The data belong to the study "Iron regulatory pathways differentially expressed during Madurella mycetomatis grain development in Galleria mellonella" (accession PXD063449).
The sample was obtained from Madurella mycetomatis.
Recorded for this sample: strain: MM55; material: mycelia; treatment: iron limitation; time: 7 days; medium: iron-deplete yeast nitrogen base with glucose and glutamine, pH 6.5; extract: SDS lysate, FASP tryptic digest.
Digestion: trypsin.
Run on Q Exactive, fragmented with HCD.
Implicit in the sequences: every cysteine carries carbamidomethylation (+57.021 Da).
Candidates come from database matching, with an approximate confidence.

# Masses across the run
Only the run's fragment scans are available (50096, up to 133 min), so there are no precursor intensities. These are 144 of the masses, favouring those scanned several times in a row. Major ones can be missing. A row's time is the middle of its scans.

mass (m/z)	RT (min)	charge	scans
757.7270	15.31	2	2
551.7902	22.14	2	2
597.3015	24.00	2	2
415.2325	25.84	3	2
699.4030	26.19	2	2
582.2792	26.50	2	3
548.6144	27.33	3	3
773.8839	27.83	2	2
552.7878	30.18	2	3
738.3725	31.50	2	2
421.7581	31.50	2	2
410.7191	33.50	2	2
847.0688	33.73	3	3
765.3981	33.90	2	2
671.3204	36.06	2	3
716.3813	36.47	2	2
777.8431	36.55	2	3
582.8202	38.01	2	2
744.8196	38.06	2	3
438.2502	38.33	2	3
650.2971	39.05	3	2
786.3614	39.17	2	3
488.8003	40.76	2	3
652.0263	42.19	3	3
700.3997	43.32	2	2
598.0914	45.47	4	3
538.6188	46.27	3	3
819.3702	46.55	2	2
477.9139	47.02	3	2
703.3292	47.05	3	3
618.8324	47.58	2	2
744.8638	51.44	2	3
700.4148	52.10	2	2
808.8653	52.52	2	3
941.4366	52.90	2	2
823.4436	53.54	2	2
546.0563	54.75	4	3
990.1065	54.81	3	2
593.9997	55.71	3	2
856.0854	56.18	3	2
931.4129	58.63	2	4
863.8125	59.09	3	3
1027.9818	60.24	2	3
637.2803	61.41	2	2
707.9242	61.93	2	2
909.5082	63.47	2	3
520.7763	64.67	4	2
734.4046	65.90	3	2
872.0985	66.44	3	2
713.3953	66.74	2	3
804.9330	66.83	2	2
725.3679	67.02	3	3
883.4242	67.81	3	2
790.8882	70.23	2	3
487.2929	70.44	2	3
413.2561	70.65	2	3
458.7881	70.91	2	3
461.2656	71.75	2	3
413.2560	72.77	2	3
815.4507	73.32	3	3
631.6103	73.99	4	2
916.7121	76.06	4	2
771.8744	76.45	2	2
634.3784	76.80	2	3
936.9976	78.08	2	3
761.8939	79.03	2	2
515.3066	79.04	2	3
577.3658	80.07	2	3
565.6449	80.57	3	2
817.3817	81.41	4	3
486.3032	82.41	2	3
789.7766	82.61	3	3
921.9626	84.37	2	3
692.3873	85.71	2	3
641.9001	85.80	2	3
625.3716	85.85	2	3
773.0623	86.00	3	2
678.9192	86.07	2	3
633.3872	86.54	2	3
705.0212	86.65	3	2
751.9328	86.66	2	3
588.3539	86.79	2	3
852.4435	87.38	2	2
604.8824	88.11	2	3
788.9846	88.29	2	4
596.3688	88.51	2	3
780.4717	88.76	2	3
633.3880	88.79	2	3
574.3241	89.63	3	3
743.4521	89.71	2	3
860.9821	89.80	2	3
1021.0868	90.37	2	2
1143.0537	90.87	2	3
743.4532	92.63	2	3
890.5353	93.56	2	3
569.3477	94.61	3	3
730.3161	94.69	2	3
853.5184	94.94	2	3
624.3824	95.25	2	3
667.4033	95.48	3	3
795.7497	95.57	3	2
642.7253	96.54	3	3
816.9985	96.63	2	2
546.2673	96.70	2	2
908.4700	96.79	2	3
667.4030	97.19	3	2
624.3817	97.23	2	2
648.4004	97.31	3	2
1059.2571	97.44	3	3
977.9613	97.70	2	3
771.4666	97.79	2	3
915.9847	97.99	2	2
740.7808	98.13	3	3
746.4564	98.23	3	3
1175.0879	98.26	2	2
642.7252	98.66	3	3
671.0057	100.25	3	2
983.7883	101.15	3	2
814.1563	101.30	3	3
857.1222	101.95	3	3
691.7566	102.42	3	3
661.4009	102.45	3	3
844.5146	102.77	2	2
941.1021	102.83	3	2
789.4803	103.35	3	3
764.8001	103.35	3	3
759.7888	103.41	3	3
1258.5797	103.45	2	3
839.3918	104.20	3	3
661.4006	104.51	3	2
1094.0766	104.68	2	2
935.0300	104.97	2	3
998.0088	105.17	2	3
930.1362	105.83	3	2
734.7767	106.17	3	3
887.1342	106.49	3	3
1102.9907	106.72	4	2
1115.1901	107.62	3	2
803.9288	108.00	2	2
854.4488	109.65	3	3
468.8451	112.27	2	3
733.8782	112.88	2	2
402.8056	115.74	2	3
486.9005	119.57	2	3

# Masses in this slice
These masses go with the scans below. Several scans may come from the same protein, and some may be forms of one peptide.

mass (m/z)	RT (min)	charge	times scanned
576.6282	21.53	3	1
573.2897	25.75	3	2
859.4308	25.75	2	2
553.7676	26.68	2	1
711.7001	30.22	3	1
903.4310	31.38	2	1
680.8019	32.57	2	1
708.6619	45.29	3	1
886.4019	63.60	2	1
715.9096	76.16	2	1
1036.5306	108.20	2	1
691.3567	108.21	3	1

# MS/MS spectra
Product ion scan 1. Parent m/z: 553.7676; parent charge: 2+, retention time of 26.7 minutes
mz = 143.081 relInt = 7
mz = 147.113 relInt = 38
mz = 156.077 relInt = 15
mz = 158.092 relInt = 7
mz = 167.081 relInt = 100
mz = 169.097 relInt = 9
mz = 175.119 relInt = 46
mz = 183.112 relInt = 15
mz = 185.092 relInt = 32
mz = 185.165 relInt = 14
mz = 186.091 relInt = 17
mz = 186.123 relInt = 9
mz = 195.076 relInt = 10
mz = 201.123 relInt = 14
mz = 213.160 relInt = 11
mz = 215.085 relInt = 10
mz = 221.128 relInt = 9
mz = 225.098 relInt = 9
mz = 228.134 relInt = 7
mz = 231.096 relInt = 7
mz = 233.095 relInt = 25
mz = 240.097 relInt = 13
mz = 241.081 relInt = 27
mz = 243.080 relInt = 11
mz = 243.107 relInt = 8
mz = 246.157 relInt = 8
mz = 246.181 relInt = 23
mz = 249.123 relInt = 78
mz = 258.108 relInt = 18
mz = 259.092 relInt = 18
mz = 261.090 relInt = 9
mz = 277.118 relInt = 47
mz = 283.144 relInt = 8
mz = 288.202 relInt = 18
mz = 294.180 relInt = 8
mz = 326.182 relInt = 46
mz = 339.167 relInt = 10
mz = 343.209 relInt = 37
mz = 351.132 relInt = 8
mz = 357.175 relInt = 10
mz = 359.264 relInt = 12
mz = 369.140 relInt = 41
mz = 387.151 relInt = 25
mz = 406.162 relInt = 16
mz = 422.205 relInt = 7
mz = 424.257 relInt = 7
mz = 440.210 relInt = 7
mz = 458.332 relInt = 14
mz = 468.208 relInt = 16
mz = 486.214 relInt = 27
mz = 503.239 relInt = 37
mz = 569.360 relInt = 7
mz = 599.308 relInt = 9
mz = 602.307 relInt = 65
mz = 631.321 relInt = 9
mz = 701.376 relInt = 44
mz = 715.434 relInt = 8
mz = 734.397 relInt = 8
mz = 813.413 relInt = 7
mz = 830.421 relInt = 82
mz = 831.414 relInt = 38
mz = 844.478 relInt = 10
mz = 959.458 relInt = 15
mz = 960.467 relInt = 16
Assigned peaks:
y1 +R	175.119
y2 +A	246.157
y3 +P	343.209
y4 +C	503.239
y5 +V	602.307
y6 +V	701.376
y7 +E	830.421
y8 +E	959.458
b2 +FE	277.118
b3 +E	406.162
y1-NH3	158.092
y3-NH3	326.182
y4-NH3	486.214
a2	249.123
internal-PA	169.097
internal-EE-CO	231.096
internal-EE-H2O	241.081
internal-EE	259.092
y8 13C	960.467
First choice: FEEVVCPAR (99%)
From: Uridylate kinase (MMYC01_205046, A0A175W2S5)

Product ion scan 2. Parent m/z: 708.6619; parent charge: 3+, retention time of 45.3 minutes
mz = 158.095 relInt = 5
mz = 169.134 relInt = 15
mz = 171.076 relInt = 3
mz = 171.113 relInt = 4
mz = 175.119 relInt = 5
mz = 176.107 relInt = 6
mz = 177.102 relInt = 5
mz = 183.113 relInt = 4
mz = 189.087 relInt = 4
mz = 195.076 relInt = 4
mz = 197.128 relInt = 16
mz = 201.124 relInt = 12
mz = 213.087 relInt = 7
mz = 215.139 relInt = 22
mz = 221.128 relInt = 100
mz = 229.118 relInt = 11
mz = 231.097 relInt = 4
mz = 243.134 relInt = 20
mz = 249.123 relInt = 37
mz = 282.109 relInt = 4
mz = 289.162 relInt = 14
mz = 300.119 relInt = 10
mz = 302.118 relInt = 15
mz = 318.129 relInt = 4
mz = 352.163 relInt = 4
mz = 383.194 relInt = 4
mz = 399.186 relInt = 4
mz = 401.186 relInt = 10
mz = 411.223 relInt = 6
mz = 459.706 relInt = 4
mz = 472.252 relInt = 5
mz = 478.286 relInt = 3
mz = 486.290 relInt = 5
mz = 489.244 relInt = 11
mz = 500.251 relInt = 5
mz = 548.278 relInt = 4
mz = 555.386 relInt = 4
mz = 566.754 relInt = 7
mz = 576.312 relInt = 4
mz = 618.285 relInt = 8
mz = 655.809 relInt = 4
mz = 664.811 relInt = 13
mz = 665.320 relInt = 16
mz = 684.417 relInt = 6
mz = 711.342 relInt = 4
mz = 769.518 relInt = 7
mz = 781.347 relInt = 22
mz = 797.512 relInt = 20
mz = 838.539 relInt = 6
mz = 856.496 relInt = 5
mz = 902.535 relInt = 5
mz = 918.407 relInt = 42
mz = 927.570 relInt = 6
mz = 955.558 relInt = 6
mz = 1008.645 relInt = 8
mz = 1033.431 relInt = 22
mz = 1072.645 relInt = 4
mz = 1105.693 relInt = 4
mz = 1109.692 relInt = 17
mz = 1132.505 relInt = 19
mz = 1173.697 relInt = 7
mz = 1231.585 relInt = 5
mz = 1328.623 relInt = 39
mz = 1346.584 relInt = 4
Assigned peaks:
y1 +R	175.119
y2 +N	289.162
y4 +AE	489.244
y5 +E	618.285
y6 +Y	781.347
y7 +H	918.407
y7²⁺	459.706
y8 +D	1033.431
y9 +V	1132.505
y9²⁺	566.754
y11 +PV	1328.623
y11²⁺	664.811
b2 +TF	249.123
b6	665.320
y1-NH3	158.095
y11-H2O²⁺	655.809
a2	221.128
internal-PV-CO	169.134
internal-TS-H2O	171.076
internal-TS	189.087
internal-PV	197.128
internal-VE-CO	201.124
internal-ET-H2O	213.087
internal-VE	229.118
internal-ET	231.097
internal-ETS-H2O	300.119
internal-ETS	318.129
internal-VDH	352.163
internal-PVVD	411.223
internal-PVVDHY	711.342
First choice: TFVETSMPVVDHYEAENR (99%)
From: Uridylate kinase (MMYC01_205046, A0A175W2S5)

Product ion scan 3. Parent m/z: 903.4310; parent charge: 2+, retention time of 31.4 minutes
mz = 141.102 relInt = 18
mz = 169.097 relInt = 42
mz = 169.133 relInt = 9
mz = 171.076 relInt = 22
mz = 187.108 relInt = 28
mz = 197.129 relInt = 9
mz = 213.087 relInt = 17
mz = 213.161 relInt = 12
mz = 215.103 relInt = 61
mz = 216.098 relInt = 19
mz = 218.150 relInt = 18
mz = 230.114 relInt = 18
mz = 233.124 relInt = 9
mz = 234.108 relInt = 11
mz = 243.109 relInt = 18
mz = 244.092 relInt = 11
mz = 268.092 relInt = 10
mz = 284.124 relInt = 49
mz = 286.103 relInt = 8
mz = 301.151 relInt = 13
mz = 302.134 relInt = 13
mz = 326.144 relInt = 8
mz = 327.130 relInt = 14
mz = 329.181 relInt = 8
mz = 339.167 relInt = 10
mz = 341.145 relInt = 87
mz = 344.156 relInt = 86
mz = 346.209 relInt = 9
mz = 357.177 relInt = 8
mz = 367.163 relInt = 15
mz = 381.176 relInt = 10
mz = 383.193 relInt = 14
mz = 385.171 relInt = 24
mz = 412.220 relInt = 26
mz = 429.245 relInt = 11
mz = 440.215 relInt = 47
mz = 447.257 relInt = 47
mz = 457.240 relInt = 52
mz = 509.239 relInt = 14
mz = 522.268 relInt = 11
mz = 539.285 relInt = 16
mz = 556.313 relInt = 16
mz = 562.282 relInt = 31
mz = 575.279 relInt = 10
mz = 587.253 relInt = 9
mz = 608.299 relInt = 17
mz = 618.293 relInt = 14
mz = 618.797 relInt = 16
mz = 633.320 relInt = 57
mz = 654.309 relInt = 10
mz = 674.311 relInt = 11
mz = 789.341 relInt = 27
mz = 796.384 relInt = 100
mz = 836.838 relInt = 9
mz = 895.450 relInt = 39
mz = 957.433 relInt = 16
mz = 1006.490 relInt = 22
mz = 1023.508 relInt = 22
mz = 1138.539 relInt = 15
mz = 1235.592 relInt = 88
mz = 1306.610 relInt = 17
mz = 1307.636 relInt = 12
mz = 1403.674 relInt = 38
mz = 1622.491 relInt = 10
Assigned peaks:
y2 +AK	218.150
y3 +Q	346.209
y4 +T	447.257
y5 +D	562.282
y6 +A	633.320
y7 +Y	796.384
y8 +V	895.450
y9 +Q	1023.508
y10 +D	1138.539
y11 +P	1235.592
y11²⁺	618.293
y13 +PA	1403.674
b2 +VD	215.103
b3 +S	302.134
y3-NH3	329.181
y4-H2O	429.245
y9-NH3	1006.490
b3-H2O	284.124
b4-H2O	385.171
a2	187.108
internal-PA-CO	141.102
internal-PA	169.097
internal-PD	213.087
internal-DQ-CO	216.098
internal-TQ	230.114
internal-DQ	244.092
internal-TQA	301.151
internal-PDQ	341.145
internal-STPA	357.177
internal-PAPD	381.176
internal-PDQV	440.215
internal-PAPDQ	509.239
internal-PDQVYA	674.311
y11²⁺ 13C	618.797
First choice: VDSTPAPDQVYADTQAK (99%)
From: Uridylate kinase (MMYC01_205046, A0A175W2S5)

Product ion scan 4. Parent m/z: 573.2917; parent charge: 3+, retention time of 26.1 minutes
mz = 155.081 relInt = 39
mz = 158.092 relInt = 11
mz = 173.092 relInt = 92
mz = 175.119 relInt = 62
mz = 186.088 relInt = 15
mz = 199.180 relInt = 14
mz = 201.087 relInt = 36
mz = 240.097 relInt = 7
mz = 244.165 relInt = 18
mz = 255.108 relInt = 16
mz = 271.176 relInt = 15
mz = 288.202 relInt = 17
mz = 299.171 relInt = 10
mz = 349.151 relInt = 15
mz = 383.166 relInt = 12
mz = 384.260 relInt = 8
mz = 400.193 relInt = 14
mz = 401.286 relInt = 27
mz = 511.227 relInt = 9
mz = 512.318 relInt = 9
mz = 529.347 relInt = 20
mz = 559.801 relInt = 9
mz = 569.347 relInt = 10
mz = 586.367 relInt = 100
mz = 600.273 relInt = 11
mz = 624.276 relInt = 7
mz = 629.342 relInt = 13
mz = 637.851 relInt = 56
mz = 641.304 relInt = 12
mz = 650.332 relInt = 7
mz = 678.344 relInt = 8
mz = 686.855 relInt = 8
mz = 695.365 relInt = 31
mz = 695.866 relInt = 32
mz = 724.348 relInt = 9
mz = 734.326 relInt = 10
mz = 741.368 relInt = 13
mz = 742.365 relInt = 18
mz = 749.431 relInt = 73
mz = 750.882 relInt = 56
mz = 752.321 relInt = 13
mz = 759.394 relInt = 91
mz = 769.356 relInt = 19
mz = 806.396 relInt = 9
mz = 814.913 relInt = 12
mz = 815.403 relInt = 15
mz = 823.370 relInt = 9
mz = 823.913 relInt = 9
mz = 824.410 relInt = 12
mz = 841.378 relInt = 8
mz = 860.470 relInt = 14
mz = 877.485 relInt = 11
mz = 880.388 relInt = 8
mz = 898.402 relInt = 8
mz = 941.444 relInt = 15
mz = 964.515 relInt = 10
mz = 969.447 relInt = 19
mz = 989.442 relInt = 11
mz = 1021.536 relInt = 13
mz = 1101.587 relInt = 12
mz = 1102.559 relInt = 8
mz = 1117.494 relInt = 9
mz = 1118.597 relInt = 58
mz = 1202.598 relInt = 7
Assigned peaks:
y1 +R	175.119
y2 +I	288.202
y3 +L	401.286
y4 +Q	529.347
y5 +G	586.367
y6 +Y	749.431
y7 +Q	877.485
y8 +S	964.515
y9 +G	1021.536
y10 +P	1118.597
y10²⁺	559.801
y11²⁺ +R	637.851
y12²⁺ +D	695.365
y13²⁺ +Q	759.394
y14²⁺ +E	823.913
b2 +AE	201.087
b5 +QDR	600.273
b8 +PGS	841.378
b9 +Q	969.447
y1-NH3	158.092
y2-NH3	271.176
y3-NH3	384.260
y4-NH3	512.318
y7-NH3	860.470
y11-NH3²⁺	629.342
y12-NH3²⁺	686.855
y13-NH3²⁺	750.882
y14-H2O²⁺	814.913
y14-NH3²⁺	815.403
b8-H2O	823.370
a2	173.092
a9	941.444
internal-PG	155.081
internal-GQ	186.088
internal-GQL	299.171
internal-QYG	349.151
internal-QDR	400.193
y12²⁺ 13C	695.866
y14²⁺ 13C	824.410
First choice: AEQDRPGSQYGQLIR (99%)
From: Uridylate kinase (MMYC01_205046, A0A175W2S5)

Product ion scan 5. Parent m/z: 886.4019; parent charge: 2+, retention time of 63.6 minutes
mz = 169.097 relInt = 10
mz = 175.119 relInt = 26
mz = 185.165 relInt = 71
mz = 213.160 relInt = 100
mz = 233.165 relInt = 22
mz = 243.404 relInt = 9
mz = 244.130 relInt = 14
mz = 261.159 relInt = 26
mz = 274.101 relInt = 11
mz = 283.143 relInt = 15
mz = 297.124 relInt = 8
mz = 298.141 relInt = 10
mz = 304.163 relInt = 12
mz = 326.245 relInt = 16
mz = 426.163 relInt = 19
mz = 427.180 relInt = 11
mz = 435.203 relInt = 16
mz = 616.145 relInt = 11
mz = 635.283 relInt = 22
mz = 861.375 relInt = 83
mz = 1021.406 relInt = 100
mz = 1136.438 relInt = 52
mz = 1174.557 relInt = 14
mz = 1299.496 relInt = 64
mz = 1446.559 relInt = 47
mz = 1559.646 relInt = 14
Assigned peaks:
y1 +R	175.119
y2 +E	304.163
y3 +M	435.203
y5 +AE	635.283
y7 +PE	861.375
y8 +C	1021.406
y9 +D	1136.438
y10 +Y	1299.496
y11 +F	1446.559
y12 +L	1559.646
b2 +LV	213.160
b3 +L	326.245
a2	185.165
internal-LF-CO	233.165
internal-LF	261.159
internal-PEA	298.141
internal-FYD	426.163
internal-PEAE	427.180
First choice: LVLFYDCPEAEMER (99%)
From: Uridylate kinase (MMYC01_205046, A0A175W2S5)

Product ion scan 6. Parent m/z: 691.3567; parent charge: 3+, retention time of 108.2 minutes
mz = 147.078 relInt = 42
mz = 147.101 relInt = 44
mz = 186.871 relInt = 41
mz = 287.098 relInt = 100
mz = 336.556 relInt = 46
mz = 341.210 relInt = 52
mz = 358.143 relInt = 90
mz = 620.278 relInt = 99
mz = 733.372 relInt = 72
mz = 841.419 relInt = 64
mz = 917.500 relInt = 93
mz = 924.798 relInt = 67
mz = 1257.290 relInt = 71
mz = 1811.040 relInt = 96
Assigned peaks:
y5	620.278
y6 +L	733.372
y8 +AL	917.500
b3 +NGD	287.098
internal-PME	358.143
First choice: NGDIVPMEVTVALLENAMR (60%)
From: Uridylate kinase (MMYC01_205046, A0A175W2S5), if the peptide is right

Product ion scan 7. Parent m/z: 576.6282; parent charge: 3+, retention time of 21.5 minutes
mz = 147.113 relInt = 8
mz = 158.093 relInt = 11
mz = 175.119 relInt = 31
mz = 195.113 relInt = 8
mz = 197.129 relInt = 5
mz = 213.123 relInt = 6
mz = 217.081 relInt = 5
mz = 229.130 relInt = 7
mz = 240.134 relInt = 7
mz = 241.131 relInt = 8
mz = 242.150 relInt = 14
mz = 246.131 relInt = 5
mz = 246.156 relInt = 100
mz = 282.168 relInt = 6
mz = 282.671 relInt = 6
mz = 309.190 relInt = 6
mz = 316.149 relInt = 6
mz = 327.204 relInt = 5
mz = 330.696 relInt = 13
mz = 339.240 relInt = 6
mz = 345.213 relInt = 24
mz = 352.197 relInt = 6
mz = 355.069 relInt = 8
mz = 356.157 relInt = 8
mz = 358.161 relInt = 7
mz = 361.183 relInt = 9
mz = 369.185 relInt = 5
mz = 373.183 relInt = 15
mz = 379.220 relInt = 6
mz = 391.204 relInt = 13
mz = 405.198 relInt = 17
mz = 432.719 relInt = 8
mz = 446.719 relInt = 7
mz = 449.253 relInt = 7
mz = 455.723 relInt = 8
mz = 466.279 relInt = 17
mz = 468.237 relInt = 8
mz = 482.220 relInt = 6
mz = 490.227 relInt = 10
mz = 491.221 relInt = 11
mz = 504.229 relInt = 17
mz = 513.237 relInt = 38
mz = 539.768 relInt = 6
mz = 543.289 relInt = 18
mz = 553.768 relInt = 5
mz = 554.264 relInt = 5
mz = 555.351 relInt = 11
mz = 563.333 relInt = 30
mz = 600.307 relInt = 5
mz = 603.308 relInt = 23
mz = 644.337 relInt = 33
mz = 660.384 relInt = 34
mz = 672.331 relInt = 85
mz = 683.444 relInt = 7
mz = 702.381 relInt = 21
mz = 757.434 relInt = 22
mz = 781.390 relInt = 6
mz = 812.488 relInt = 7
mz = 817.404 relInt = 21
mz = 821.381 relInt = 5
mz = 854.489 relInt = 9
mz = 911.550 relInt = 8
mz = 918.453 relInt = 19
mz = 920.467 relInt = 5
Assigned peaks:
y1 +R	175.119
y4 +PPP	466.279
y5 +P	563.333
y5²⁺	282.168
y6 +P	660.384
y6²⁺	330.696
y7 +P	757.434
y7²⁺	379.220
y8 +P	854.489
y1-NH3	158.093
y3-NH3	352.197
y4-NH3	449.253
First choice: SSQGSQTTPPPPPPPPR (90%)
From: Uridylate kinase (MMYC01_205046, A0A175W2S5)

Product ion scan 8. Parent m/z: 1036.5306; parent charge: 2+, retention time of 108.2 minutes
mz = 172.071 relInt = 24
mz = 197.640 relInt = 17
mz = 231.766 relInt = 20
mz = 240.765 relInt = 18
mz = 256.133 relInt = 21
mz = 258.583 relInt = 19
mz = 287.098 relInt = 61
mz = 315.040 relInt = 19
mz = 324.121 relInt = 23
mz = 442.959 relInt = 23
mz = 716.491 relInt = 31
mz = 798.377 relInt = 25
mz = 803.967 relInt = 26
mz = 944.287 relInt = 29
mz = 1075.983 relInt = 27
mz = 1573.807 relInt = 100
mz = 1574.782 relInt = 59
Assigned peaks:
y14	1573.807
b2 +NG	172.071
b3 +D	287.098
First choice: NGDIVPMEVTVALLENAMR (60%)
From: Uridylate kinase (MMYC01_205046, A0A175W2S5), if the peptide is right

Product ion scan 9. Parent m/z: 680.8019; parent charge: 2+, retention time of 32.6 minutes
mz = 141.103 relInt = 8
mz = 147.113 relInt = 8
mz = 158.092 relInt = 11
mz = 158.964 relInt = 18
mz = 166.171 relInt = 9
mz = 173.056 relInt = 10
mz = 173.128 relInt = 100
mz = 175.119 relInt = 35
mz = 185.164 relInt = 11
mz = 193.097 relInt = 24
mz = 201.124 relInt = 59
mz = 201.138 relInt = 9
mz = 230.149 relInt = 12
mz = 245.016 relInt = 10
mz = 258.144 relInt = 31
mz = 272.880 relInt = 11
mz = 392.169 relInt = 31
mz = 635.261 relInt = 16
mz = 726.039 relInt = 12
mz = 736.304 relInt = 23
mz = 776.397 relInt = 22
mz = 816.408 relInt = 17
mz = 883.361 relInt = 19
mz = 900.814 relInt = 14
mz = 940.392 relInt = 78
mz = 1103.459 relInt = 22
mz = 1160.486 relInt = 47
Assigned peaks:
y1 +R	175.119
y3 +GC	392.169
y5 +NE	635.261
y6 +T	736.304
y8 +GF	940.392
y9 +Y	1103.459
y10 +G	1160.486
b2 +SL	201.124
b3 +G	258.144
y1-NH3	158.092
a2	173.128
a3	230.149
First choice: SLGYGFTNEGCR (99%)
From: Myb-like domain-containing protein (MMYC01_201380, A0A175WCK3)

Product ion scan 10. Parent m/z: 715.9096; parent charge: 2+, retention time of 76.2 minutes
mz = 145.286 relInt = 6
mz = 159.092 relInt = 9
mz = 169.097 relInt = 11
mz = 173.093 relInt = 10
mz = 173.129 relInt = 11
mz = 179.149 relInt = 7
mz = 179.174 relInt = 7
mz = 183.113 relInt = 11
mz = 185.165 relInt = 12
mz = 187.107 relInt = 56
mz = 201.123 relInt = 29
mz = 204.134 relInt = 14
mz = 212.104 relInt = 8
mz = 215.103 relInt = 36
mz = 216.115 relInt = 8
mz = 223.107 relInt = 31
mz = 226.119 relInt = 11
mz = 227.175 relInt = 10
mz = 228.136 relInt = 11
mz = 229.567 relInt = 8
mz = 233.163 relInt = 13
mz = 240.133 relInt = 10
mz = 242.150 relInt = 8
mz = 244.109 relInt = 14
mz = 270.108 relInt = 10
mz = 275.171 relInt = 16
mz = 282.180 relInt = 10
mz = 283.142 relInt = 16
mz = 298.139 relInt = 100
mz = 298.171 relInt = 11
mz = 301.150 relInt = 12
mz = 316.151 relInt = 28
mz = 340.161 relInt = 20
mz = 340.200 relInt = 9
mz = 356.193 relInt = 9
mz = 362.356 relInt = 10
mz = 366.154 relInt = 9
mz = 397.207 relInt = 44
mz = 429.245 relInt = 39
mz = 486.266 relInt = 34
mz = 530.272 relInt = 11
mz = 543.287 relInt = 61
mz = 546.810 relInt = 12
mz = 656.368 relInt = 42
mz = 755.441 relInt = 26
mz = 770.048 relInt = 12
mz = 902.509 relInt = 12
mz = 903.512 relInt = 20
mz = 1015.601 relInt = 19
Assigned peaks:
y2 +GK	204.134
y3 +A	275.171
y5 +PG	429.245
y6 +G	486.266
y7 +G	543.287
y8 +L	656.368
y9 +V	755.441
y10 +F	902.509
y11 +I	1015.601
b2 +DV	215.103
b3 +T	316.151
b3-H2O	298.139
b4-H2O	397.207
a2	187.107
internal-VT-CO	173.129
internal-VT-H2O	183.113
internal-VT	201.123
internal-GGP	212.104
internal-PGA	226.119
internal-LGG	228.136
internal-GPGA	283.142
y10 13C	903.512
First choice: DVTVIFVLGGPGAGK isolated at M+1 (99%)
From: Uridylate kinase (MMYC01_205046, A0A175W2S5)

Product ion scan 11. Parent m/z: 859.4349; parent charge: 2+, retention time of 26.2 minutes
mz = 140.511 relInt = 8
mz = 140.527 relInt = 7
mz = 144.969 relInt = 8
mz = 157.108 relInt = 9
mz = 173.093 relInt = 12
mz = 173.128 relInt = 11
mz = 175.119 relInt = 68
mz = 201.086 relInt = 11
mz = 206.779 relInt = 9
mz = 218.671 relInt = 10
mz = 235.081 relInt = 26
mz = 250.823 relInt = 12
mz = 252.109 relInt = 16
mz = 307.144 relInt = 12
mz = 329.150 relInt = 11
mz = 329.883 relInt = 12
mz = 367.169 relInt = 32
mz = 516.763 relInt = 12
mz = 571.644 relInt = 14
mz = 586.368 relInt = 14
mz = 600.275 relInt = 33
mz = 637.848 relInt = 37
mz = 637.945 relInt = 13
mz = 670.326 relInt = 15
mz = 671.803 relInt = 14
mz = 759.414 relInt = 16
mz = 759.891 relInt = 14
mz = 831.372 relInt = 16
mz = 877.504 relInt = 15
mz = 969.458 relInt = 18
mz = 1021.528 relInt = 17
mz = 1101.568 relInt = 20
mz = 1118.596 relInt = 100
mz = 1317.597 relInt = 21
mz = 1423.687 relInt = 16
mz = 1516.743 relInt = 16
Same neutral mass as scan 4, at another charge and at about the same time. The peaks in common include scan 4's b5, b9, y1, y5, y7, y9, y10 and y11²⁺.
Assigned peaks:
y1 +R	175.119
y5	586.368
y7 +QY	877.504
y9 +GS	1021.528
y10 +P	1118.596
y11²⁺ +R	637.848
b2 +AE	201.086
b3 +Q	329.150
b5 +DR	600.275
b9	969.458
b12 +YGQ	1317.597
y1-H2O	157.108
y10-NH3	1101.568
a2	173.093
First choice: AEQDRPGSQYGQLIR (99%)
From: Uridylate kinase (MMYC01_205046, A0A175W2S5)

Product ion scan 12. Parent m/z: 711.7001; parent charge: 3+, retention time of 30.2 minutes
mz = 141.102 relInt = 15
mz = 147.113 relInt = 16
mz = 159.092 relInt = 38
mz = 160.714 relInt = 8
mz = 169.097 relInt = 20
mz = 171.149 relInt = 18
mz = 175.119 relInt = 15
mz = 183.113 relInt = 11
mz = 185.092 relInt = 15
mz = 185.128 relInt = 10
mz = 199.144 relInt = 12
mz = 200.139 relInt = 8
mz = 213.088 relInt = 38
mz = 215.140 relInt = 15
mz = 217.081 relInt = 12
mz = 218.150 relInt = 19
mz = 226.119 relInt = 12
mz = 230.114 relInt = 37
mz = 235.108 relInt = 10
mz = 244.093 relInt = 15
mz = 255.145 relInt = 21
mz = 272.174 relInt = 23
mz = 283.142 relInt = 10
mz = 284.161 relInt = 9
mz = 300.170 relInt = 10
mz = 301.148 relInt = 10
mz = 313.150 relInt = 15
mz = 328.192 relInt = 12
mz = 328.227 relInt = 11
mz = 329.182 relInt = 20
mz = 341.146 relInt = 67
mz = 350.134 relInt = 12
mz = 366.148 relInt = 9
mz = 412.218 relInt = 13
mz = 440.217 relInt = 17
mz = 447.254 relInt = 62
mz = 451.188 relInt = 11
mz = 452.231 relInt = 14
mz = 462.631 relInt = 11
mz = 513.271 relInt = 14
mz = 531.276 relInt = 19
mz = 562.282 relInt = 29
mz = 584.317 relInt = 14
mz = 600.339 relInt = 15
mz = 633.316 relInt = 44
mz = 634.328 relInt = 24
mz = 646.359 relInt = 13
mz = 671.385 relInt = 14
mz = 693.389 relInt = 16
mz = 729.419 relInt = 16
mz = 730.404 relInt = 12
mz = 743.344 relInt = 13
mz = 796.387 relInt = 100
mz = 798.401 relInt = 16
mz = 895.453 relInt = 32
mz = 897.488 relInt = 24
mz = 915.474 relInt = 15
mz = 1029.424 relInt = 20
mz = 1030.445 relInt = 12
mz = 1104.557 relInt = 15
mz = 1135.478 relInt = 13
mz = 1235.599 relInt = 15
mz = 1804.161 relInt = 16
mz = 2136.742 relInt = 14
Assigned peaks:
y1 +K	147.113
y2 +A	218.150
y4 +TQ	447.254
y5 +D	562.282
y6 +A	633.316
y7 +Y	796.387
y8 +V	895.453
y11 +PDQ	1235.599
b2 +VV	199.144
b7	729.419
b9 +PA	897.488
y2-H2O	200.139
y3-NH3	329.182
a2	171.149
internal-TQA-H2O	283.142
internal-TQA	301.148
internal-PDQ	341.146
internal-YAD	350.134
internal-PDQV	440.217
First choice: VVKVDSTPAPDQVYADTQAK isolated at M+1 (99%)
From: Uridylate kinase (MMYC01_205046, A0A175W2S5)

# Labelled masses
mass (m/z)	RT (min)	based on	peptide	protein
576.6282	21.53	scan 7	SSQGSQTTPPPPPPPPR	Uridylate kinase (A0A175W2S5)
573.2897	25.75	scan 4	AEQDRPGSQYGQLIR	Uridylate kinase (A0A175W2S5)
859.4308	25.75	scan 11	AEQDRPGSQYGQLIR	Uridylate kinase (A0A175W2S5)
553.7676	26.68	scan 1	FEEVVCPAR	Uridylate kinase (A0A175W2S5)
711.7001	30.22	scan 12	VVKVDSTPAPDQVYADTQAK isolated at M+1	Uridylate kinase (A0A175W2S5)
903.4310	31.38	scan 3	VDSTPAPDQVYADTQAK	Uridylate kinase (A0A175W2S5)
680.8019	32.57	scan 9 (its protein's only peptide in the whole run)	SLGYGFTNEGCR	Myb-like domain-containing protein (A0A175WCK3) (rests on one peptide)
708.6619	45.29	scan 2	TFVETSMPVVDHYEAENR	Uridylate kinase (A0A175W2S5)
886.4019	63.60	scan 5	LVLFYDCPEAEMER	Uridylate kinase (A0A175W2S5)
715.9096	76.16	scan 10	DVTVIFVLGGPGAGK isolated at M+1	Uridylate kinase (A0A175W2S5)
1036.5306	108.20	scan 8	NGDIVPMEVTVALLENAMR (uncertain)	Uridylate kinase (A0A175W2S5), if the peptide is right
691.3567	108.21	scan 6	NGDIVPMEVTVALLENAMR (uncertain)	Uridylate kinase (A0A175W2S5), if the peptide is right

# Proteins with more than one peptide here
- Scans 1, 2, 3, 4, 5, 7, 10, 11 and 12: 8 peptides of Uridylate kinase (MMYC01_205046, A0A175W2S5). These scans cover residues 78-94, 140-154, 178-192, 241-263 and 288-325 of its 334 residues. Scans 6 and 8 may belong here too.